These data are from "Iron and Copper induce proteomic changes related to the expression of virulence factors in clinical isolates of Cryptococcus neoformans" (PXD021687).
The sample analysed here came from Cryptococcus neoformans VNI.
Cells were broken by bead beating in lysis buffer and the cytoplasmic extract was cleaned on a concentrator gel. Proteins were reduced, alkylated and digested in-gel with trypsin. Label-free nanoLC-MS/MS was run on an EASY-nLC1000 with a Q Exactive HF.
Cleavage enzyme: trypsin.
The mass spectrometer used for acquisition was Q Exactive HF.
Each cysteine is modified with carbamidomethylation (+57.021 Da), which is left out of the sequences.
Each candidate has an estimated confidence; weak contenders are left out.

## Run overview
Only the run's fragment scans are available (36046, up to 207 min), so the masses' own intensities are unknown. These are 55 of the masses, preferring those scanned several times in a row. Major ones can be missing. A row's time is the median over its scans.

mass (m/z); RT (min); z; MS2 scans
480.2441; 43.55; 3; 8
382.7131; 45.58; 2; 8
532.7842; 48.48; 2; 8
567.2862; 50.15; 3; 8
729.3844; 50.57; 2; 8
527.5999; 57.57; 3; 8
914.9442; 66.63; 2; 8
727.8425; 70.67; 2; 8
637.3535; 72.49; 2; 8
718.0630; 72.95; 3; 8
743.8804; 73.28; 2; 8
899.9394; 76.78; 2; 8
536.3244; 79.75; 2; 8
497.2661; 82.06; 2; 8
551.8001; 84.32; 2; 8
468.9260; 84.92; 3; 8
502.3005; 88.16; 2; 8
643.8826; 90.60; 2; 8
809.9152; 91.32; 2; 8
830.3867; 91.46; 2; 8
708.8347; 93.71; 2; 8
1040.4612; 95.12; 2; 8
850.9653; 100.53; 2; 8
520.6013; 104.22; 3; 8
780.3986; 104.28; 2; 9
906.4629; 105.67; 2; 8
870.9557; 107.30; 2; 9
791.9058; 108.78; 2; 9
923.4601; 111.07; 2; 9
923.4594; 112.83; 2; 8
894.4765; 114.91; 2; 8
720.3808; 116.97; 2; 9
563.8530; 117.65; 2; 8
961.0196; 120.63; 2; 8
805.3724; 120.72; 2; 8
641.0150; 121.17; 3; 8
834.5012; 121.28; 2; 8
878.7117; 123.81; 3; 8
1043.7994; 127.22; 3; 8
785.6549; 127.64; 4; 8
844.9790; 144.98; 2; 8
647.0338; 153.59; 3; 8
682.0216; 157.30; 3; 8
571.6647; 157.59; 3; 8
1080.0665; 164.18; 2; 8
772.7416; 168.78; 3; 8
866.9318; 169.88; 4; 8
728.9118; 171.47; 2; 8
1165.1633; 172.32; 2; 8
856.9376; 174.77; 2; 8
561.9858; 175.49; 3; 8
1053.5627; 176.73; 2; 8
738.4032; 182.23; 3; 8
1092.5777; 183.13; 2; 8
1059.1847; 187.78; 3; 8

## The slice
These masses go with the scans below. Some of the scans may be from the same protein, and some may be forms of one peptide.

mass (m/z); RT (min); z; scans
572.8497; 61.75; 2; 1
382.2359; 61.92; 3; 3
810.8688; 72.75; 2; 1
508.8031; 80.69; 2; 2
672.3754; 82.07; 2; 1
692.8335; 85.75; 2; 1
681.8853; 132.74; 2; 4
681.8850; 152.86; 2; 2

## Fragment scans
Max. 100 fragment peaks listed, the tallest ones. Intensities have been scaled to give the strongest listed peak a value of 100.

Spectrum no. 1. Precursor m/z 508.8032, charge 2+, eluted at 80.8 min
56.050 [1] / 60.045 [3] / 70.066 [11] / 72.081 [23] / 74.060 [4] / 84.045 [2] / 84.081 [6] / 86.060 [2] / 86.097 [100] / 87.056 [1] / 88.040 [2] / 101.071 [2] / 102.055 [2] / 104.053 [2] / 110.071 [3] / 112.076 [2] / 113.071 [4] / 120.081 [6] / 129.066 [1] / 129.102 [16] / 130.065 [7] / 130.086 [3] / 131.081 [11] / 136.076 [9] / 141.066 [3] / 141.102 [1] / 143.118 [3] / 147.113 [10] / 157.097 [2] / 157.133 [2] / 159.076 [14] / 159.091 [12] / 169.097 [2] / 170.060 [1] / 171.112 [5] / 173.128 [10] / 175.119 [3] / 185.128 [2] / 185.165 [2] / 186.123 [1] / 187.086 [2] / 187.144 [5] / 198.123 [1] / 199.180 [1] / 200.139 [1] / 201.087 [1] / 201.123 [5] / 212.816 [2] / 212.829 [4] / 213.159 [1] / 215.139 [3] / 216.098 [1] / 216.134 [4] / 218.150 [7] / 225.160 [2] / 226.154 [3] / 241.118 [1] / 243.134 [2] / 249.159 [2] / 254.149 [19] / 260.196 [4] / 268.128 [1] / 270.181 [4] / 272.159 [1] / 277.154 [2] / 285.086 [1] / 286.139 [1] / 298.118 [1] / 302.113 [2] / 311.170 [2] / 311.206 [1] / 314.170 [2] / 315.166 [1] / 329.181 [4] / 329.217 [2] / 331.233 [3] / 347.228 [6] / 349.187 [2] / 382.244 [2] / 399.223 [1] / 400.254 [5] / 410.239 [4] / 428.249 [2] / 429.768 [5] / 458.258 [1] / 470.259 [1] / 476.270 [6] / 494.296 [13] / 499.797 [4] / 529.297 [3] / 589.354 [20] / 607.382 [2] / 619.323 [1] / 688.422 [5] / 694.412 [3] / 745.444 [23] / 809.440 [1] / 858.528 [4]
Peak identities:
y1 +K 147.113
y2 +L 260.196
y3 +S 347.228
y4 +E 476.270
y5 +L 589.354
y6 +V 688.422
y7 +G 745.444
y8 +L 858.528
y8(2+) 429.768
b2 +GT 159.076
b3 +L 272.159
b4 +G 329.181
b5 +V 428.249
y1-H2O 129.102
y1-NH3 130.086
y3-H2O 329.217
y4-H2O 458.258
b2-H2O 141.066
b3-H2O 254.149
b4-H2O 311.170
b5-H2O 410.239
a2 131.081
a5 400.254
prec-H2O(2+) 499.797
int LG-CO 143.118
int GV 157.097
int LG 171.112
int SL-CO 173.128
int VL-CO 185.165
int TL-CO 187.144
int SL 201.123
int VL 213.159
int TL 215.139
int LE 243.134
int LGV 270.181
int GVLE 399.223
Imm-S 60.045
Imm-V 72.081
Imm-T 74.060
Imm-E-H2O 84.045
Imm-K-NH3 84.081
Imm-L/I 86.097
Imm-E 102.055
Peptide call: GTLGVLESLK 0.99

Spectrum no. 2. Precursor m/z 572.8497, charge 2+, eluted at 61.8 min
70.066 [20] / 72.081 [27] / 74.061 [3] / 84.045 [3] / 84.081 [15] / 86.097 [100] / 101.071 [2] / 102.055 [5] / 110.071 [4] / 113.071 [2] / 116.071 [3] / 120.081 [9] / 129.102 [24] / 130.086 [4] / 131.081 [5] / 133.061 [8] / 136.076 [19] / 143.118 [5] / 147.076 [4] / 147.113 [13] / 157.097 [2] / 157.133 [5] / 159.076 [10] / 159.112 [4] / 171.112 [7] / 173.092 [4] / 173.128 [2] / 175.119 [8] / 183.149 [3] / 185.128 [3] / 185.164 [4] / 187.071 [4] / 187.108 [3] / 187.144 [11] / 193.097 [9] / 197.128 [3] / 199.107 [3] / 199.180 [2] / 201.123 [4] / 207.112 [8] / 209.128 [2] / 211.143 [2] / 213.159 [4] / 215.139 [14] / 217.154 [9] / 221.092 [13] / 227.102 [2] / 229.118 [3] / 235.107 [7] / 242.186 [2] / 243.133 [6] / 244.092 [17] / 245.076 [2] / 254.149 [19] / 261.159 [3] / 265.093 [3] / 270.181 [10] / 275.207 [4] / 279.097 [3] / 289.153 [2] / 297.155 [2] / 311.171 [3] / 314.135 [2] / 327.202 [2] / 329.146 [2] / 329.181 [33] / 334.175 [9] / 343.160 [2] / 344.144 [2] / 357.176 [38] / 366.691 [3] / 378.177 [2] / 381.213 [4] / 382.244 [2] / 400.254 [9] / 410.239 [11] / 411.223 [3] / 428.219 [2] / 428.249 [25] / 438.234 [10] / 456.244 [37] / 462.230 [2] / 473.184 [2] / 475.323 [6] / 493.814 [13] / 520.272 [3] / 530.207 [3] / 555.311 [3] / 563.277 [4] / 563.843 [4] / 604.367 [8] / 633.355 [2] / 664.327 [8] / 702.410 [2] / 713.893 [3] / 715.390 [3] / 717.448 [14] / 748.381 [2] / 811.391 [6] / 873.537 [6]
Compared with scan 1, this peptide measures about 128.09 Da heavier. Shared peaks include scan 1's b2, b4, b5 and y1. Shifted by that mass, divided by the ion's charge: that scan's y3 to 475.323 (y4 here), y4 to 604.367 (y5 here), y5 to 717.448 (y6 here), y7 to 873.537 (y8 here), y8(2+) to 493.814 (y9(2+) here).
Peak identities:
y1 +K 147.113
y2 +K 275.207
y4 +SL 475.323
y5 +E 604.367
y6 +L 717.448
y8 +GV 873.537
y9(2+) +L 493.814
b2 +GT 159.076
b4 +LG 329.181
b5 +V 428.249
y1-H2O 129.102
y1-NH3 130.086
b3-H2O 254.149
b4-H2O 311.171
b5-H2O 410.239
a2 131.081
a5 400.254
prec-H2O(2+) 563.843
int LGV 270.181
Imm-V 72.081
Imm-T 74.061
Imm-E-H2O 84.045
Imm-K-NH3 84.081
Imm-L/I 86.097
Imm-E 102.055
Peptide call: GTLGVLESLKK 0.99
Looks chimeric with: GYLFTTSAER (2+), giving y1 175.119, b2 221.092, b3 334.175, y4 462.230, y5 563.277, y6 664.327, y7 811.391

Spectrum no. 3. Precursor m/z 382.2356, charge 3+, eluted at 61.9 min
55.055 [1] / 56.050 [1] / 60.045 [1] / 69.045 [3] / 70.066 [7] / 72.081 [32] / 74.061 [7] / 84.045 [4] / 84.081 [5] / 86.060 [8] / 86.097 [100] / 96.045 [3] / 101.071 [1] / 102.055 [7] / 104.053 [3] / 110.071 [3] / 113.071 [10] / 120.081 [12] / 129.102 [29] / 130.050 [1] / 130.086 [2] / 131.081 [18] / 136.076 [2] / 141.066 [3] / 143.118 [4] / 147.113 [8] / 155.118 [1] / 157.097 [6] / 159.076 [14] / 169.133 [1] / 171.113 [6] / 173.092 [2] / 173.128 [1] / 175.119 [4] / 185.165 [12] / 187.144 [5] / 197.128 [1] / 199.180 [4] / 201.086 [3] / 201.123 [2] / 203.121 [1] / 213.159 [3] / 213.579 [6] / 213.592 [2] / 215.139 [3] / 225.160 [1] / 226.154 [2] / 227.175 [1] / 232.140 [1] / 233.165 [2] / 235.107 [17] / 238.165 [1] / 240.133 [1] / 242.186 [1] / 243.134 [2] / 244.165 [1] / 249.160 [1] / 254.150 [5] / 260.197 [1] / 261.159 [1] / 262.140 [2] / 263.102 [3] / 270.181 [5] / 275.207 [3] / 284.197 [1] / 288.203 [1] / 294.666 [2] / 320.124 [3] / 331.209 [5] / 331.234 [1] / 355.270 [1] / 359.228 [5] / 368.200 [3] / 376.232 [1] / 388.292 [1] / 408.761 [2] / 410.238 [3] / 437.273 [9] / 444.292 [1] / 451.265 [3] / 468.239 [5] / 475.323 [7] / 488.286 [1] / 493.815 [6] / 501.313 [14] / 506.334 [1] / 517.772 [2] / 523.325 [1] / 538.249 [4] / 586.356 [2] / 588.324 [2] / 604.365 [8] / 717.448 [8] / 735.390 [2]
Same neutral mass as scan 2, at another charge and at about the same time. Recurring here: that scan's b2, y1, y2, y4, y5, y6 and y9(2+).
Peak identities:
y1 +K 147.113
y1(2+) 74.061
y2 +K 275.207
y3 +L 388.292
y4 +S 475.323
y4(2+) 238.165
y5 +E 604.365
y6 +L 717.448
y6(2+) 359.228
y7(2+) +V 408.761
y8(2+) +G 437.273
y9(2+) +L 493.815
b2 +GT 159.076
y1-H2O 129.102
y1-NH3 130.086
y5-H2O 586.356
b2-H2O 141.066
b3-H2O 254.150
b5-H2O 410.238
b6-H2O 523.325
a2 131.081
a3 244.165
prec-H2O(3+) 376.232
int LG-CO 143.118
int GV 157.097
int LG 171.113
int SL-CO 173.128
int TL-CO 187.144
int TL-H2O 197.128
int SL 201.123
int TL 215.139
int LK 242.186
int LE 243.134
int LGV 270.181
Imm-S 60.045
Imm-V 72.081
Imm-E-H2O 84.045
Imm-K-NH3 84.081
Imm-L/I 86.097
Imm-E 102.055
Peptide call: GTLGVLESLKK 0.99
Looks chimeric with: LVAEFHYLR (3+), giving y1 175.119, b2 213.159, b3 284.197, y2 288.203, y3 451.265, y4 588.324, y5 735.390

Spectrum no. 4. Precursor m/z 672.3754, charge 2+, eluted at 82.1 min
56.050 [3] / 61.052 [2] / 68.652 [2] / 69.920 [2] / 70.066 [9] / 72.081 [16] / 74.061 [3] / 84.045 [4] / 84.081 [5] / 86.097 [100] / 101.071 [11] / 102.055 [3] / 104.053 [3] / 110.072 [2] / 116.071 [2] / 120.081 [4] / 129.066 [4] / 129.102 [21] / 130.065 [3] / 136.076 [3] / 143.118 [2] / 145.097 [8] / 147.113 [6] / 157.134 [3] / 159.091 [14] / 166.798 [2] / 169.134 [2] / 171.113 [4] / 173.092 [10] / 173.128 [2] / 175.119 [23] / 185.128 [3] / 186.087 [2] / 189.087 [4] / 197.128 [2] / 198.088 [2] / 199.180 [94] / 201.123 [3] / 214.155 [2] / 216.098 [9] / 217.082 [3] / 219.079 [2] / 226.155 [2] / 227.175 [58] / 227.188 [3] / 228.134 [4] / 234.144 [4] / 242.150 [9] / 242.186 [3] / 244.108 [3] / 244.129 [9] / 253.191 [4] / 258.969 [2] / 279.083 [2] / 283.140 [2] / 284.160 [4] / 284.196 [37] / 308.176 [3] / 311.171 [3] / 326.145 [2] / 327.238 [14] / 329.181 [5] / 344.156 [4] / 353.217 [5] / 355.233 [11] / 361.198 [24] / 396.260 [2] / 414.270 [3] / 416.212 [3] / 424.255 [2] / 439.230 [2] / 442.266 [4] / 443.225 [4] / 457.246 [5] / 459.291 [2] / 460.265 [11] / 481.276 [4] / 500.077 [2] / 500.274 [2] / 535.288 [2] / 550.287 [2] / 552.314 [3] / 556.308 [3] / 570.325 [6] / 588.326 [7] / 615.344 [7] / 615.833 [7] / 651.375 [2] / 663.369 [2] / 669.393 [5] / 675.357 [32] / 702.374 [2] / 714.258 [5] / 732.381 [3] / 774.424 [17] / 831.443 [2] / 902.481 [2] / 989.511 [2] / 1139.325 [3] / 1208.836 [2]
Peak identities:
y1 +R 175.119
y2 +W 361.198
y3 +V 460.265
y4 +Q 588.326
y5 +S 675.357
y6 +V 774.424
y7 +Q 902.481
y8 +S 989.511
y11(2+) +LGA 615.833
b2 +LL 227.175
b3 +G 284.196
b4 +A 355.233
b5 +S 442.266
b6 +Q 570.325
b7 +V 669.393
y10-H2O(2+) 550.287
b5-H2O 424.255
b6-H2O 552.314
a2 199.180
a4 327.238
a5 414.270
prec-H2O(2+) 663.369
int GA 129.066
int LG-CO 143.118
int LG 171.113
int SQ-H2O 198.088
int SQ 216.098
int QV 228.134
int LGA 242.150
int LGAS 329.181
int GASQ 344.156
int QVSQ 443.225
Imm-V 72.081
Imm-Q-NH3 84.045
Imm-L/I 86.097
Imm-Q 101.071
Imm-W 159.091
Peptide call: LLGASQVSQVWR 0.99

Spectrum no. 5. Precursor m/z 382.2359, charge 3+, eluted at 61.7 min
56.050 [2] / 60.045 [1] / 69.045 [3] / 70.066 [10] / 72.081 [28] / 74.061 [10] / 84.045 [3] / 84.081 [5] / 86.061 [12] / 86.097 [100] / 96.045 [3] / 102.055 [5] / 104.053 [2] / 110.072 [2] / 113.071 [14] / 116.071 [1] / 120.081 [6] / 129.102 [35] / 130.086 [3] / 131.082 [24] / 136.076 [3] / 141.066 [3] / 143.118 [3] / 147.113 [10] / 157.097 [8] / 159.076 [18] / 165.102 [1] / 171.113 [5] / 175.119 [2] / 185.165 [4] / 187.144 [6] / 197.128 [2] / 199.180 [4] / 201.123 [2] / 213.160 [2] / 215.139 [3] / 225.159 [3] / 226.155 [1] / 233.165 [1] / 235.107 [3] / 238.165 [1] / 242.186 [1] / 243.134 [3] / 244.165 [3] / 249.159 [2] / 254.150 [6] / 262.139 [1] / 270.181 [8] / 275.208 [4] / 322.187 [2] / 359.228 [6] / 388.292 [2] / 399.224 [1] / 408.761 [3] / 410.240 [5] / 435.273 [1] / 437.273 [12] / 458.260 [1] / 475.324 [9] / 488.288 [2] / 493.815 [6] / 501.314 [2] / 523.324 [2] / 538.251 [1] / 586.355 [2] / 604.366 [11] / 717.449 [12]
Same precursor as scan 3 and at about the same time. Recurring here: scan 3's y4, y4(2+), y5, y6, y6(2+), y7(2+), y8(2+) and y9(2+).
Peak identities:
y1 +K 147.113
y1(2+) 74.061
y2 +K 275.208
y3 +L 388.292
y4 +S 475.324
y4(2+) 238.165
y5 +E 604.366
y6 +L 717.449
y6(2+) 359.228
y7(2+) +V 408.761
y8(2+) +G 437.273
y9(2+) +L 493.815
b2 +GT 159.076
y1-H2O 129.102
y1-NH3 130.086
y5-H2O 586.355
b2-H2O 141.066
b3-H2O 254.150
b5-H2O 410.240
b6-H2O 523.324
a2 131.082
a3 244.165
int LG-CO 143.118
int GV 157.097
int LG 171.113
int VL-CO 185.165
int TL-CO 187.144
int TL-H2O 197.128
int SL 201.123
int VL 213.160
int TL 215.139
int LK 242.186
int LE 243.134
int LGV 270.181
int GVLE 399.224
int ESLK 458.260
Imm-S 60.045
Imm-V 72.081
Imm-E-H2O 84.045
Imm-K-NH3 84.081
Imm-L/I 86.097
Imm-E 102.055
Peptide call: GTLGVLESLKK 0.99

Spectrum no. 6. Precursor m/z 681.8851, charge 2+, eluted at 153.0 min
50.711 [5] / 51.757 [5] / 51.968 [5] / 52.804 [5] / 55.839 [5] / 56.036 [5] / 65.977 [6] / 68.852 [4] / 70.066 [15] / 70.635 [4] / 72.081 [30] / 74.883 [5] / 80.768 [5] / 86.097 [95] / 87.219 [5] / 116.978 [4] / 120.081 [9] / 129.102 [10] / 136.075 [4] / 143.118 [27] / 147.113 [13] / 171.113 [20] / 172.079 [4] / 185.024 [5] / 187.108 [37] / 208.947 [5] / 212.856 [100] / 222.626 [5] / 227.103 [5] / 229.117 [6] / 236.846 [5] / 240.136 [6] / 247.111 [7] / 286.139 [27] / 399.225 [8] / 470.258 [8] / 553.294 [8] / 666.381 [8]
Peak identities:
y1 +K 147.113
y5 553.294
y6 +L 666.381
b2 +AV 171.113
b3 +D 286.139
b4 +L 399.225
b5 +A 470.258
y1-H2O 129.102
a2 143.118
int DL 229.117
Imm-V 72.081
Imm-L/I 86.097
Imm-F 120.081
Peptide call: AVDLANILSTAFK 0.99

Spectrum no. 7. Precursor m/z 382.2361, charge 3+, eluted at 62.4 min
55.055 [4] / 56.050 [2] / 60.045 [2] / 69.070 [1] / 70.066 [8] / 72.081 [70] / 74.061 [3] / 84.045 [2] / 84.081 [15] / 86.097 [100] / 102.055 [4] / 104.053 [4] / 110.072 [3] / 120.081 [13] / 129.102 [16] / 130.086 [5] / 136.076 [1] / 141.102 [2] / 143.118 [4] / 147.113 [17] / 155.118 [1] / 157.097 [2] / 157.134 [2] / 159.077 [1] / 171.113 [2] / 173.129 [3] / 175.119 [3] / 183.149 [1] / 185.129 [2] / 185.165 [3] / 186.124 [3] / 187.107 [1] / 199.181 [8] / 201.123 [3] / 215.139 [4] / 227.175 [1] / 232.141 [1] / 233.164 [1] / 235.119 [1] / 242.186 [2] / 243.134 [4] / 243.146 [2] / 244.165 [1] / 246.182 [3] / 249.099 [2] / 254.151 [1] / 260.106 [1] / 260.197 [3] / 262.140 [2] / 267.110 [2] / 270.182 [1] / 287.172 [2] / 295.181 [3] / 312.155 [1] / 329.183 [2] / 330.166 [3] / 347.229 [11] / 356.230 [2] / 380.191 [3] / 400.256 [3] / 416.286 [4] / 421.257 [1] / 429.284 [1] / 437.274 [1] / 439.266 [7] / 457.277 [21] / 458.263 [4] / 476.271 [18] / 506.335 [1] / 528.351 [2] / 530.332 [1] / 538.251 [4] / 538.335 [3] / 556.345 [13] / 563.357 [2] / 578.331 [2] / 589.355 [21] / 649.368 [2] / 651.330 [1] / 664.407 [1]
Against scan 1, this peptide measures about 128.09 Da heavier. Recurring here: that scan's y1, y2, y3, y4 and y5. Moved by the same mass: scan 1's b2 to 287.172 (b3 here), b3 to 400.256 (b4 here), b4 to 457.277 (b5 here), b5 to 556.345 (b6 here).
Peak identities:
y1 +K 147.113
y1(2+) 74.061
y2 +L 260.197
y3 +S 347.229
y4 +E 476.271
y5 +L 589.355
y5(2+) 295.181
b2 +KG 186.124
b3 +T 287.172
b4 +L 400.256
b5 +G 457.277
b6 +V 556.345
y1-H2O 129.102
y1-NH3 130.086
y2-H2O 242.186
y4-H2O 458.263
y8-NH3(2+) 421.257
b5-H2O 439.266
b6-H2O 538.335
a5 429.284
a6 528.351
int LG-CO 143.118
int GV 157.097
int GT 159.077
int LG 171.113
int SL-CO 173.129
int SL 201.123
int TL 215.139
int LE 243.134
int LGV 270.182
int LES-H2O 312.155
int GTLG 329.183
int LES 330.166
Imm-S 60.045
Imm-V 72.081
Imm-E-H2O 84.045
Imm-K-NH3 84.081
Imm-L/I 86.097
Imm-E 102.055
Peptide call: KGTLGVLESLK 0.99

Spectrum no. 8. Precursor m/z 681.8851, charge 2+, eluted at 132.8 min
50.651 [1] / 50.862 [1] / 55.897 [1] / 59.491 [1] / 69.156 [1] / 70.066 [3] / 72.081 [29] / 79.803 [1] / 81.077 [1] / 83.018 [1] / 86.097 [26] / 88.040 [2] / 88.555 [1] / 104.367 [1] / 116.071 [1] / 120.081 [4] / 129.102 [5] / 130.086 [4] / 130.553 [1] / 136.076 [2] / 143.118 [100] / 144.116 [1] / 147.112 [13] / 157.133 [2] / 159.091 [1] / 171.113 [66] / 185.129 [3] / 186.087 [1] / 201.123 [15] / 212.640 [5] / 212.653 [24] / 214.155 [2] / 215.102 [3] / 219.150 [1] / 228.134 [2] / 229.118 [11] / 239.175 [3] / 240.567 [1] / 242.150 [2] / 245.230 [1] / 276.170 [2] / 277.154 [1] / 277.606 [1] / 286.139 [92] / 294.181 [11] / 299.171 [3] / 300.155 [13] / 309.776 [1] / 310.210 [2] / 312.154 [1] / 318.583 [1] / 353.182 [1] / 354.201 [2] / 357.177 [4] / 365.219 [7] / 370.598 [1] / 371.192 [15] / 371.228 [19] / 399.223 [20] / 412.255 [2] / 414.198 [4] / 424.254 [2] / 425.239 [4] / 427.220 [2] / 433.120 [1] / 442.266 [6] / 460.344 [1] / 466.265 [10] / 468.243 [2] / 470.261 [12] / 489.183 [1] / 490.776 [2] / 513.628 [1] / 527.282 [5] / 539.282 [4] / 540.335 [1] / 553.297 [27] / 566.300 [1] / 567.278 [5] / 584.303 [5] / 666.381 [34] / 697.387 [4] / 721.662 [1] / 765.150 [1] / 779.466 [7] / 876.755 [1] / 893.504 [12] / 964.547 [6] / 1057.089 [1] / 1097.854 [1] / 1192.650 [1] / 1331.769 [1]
Same precursor as scan 6, but 20 min earlier. Recurring here: scan 6's b2, b3, b4, b5, y1, y5 and y6.
Peak identities:
y1 +K 147.112
y2 +F 294.181
y3 +A 365.219
y4 +T 466.265
y5 +S 553.297
y6 +L 666.381
y7 +I 779.466
y8 +N 893.504
y9 +A 964.547
y11 +DL 1192.650
b2 +AV 171.113
b3 +D 286.139
b4 +L 399.223
b5 +A 470.261
b6 +N 584.303
b7 +I 697.387
y1-H2O 129.102
y1-NH3 130.086
y2-H2O 276.170
y2-NH3 277.154
b6-NH3 567.278
a2 143.118
a4 371.228
a5 442.266
int LA-CO 157.133
int LA 185.129
int AN 186.087
int LS 201.123
int VD 215.102
int NI 228.134
int DL 229.118
int LAN 299.171
int DLA 300.155
int LANI 412.255
int DLAN 414.198
Imm-V 72.081
Imm-L/I 86.097
Imm-D 88.040
Imm-F 120.081
Peptide call: AVDLANILSTAFK 0.99

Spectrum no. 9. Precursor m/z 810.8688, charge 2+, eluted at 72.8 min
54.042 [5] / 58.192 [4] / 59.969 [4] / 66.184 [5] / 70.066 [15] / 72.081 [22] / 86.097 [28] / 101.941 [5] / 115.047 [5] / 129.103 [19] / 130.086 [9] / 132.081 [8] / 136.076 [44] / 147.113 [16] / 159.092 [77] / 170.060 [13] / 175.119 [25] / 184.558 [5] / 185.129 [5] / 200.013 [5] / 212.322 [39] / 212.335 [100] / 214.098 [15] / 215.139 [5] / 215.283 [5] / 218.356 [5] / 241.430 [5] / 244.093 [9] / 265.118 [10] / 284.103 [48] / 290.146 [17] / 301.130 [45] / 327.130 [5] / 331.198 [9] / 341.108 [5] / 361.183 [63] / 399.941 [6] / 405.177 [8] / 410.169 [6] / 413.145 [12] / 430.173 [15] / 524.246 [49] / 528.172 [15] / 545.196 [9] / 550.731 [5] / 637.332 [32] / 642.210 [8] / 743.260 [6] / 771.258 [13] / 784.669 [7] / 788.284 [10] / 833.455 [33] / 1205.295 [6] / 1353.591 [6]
Peak identities:
y1 +R 175.119
y2 +D 290.146
y3 +A 361.183
y4 +Y 524.246
y5 +L 637.332
y7 +PV 833.455
b2 +WN 301.130
b3 +E 430.173
b4 +D 545.196
b6 +NE 788.284
b2-NH3 284.103
b3-NH3 413.145
b4-NH3 528.172
b5-NH3 642.210
b6-NH3 771.258
int NE 244.093
Imm-P 70.066
Imm-V 72.081
Imm-L/I 86.097
Imm-Y 136.076
Imm-W 159.092
Peptide call: WNEDNEPVLYADR 0.99

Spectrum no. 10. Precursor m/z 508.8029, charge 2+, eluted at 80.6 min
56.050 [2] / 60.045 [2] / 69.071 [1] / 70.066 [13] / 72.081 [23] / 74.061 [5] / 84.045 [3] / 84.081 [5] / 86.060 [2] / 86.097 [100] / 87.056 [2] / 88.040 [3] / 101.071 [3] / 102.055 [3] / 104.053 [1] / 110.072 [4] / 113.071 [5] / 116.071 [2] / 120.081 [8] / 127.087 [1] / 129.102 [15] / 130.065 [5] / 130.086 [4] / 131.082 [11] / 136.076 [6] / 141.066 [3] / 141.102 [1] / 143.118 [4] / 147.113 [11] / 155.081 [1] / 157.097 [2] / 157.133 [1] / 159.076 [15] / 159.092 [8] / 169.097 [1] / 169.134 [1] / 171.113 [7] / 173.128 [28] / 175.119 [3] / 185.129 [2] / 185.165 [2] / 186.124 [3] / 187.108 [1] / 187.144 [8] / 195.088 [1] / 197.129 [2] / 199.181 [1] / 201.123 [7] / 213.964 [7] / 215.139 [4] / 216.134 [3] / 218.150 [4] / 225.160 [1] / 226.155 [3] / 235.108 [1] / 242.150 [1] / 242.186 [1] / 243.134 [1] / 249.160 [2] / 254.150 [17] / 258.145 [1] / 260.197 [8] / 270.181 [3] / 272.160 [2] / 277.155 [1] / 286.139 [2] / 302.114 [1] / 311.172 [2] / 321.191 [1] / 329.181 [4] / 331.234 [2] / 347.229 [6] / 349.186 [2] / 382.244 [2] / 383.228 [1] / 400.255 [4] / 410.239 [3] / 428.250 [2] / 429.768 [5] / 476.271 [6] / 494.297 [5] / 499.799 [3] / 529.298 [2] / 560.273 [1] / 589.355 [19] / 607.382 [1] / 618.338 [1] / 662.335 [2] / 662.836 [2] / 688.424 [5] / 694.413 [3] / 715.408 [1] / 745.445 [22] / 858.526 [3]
Same precursor as scan 1 and at about the same time. The peaks in common include that scan's y2, y3, y4, y5, y6, y7, y8 and y8(2+).
Peak identities:
y1 +K 147.113
y2 +L 260.197
y3 +S 347.229
y4 +E 476.271
y5 +L 589.355
y6 +V 688.424
y7 +G 745.445
y8 +L 858.526
y8(2+) 429.768
b2 +GT 159.076
b3 +L 272.160
b4 +G 329.181
b5 +V 428.250
y1-H2O 129.102
y1-NH3 130.086
y2-H2O 242.186
b2-H2O 141.066
b3-H2O 254.150
b4-H2O 311.172
b5-H2O 410.239
a2 131.082
a5 400.255
prec-H2O(2+) 499.799
int LG-CO 143.118
int GV 157.097
int LG 171.113
int SL-CO 173.128
int TL-CO 187.144
int TL-H2O 197.129
int SL 201.123
int TL 215.139
int LE 243.134
int LGV 270.181
Imm-S 60.045
Imm-V 72.081
Imm-T 74.061
Imm-E-H2O 84.045
Imm-K-NH3 84.081
Imm-L/I 86.097
Imm-E 102.055
Peptide call: GTLGVLESLK 0.99

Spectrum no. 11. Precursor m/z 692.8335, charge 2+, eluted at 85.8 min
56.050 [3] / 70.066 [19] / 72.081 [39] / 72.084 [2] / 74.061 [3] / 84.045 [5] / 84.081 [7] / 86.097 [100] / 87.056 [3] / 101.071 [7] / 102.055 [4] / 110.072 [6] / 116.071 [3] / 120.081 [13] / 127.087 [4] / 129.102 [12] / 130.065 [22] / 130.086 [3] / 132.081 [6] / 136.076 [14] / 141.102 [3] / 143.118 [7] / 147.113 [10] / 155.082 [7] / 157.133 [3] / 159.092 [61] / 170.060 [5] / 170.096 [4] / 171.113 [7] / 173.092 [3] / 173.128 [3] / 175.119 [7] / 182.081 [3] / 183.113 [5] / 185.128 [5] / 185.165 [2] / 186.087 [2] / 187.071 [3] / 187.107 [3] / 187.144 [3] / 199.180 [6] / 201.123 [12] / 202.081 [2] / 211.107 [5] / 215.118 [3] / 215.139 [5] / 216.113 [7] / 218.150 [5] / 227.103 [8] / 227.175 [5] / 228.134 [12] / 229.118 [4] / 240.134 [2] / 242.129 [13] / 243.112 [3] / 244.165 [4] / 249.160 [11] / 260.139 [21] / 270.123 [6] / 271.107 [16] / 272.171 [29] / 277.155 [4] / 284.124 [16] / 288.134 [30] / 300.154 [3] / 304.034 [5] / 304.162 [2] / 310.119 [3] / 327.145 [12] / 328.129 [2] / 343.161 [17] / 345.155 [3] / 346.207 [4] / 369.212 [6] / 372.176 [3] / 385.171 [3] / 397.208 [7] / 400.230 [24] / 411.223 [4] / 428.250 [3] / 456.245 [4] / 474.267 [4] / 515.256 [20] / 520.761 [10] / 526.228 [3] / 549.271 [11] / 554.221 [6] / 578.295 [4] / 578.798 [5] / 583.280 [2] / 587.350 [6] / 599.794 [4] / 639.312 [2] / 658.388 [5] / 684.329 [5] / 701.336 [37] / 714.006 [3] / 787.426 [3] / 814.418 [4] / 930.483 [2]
Peak identities:
y1 +R 175.119
y2 +P 272.171
y3 +Q 400.230
y4 +D 515.256
y5 +W 701.336
y6 +I 814.418
y8(2+) +PE 520.761
y9(2+) +G 549.271
y10(2+) +T 599.794
b2 +WT 288.134
b3 +G 345.155
b6 +PEI 684.329
b2-H2O 270.123
b3-H2O 327.145
a2 260.139
int GP-CO 127.087
int GP 155.082
int PE 227.103
int GPE 284.124
int TGPE 385.171
int GPEI 397.208
Imm-P 70.066
Imm-T 74.061
Imm-E-H2O 84.045
Imm-L/I 86.097
Imm-Q 101.071
Imm-E 102.055
Imm-W 159.092
Peptide call: WTGPEIWDQPR 0.99

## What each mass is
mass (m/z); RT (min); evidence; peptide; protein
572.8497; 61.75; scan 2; GTLGVLESLKK; Dihydrokaempferol 4-reductase (J9VSP0)
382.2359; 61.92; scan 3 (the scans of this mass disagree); GTLGVLESLKK; Dihydrokaempferol 4-reductase (J9VSP0)
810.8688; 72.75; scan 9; WNEDNEPVLYADR; alpha-1,2-Mannosidase (J9VSV0)
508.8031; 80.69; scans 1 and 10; GTLGVLESLK; Dihydrokaempferol 4-reductase (J9VSP0)
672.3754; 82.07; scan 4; LLGASQVSQVWR; alpha-1,2-Mannosidase (J9VSV0)
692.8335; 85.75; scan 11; WTGPEIWDQPR; alpha-1,2-Mannosidase (J9VSV0)
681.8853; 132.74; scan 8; AVDLANILSTAFK; alpha-1,2-Mannosidase (J9VSV0)
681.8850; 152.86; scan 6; AVDLANILSTAFK; alpha-1,2-Mannosidase (J9VSV0)

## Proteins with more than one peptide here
- Scans 1, 2, 3, 5, 7 and 10: 3 peptides of Dihydrokaempferol 4-reductase (CNAG_02181, J9VSP0). These scans cover residues 105-116 of its 346 residues.
- Scans 4, 6, 8, 9 and 11: 4 peptides of alpha-1,2-Mannosidase (CNAG_03240, J9VSV0). These scans cover residues 188-198, 362-374, 484-495 and 635-647 of its 865 residues.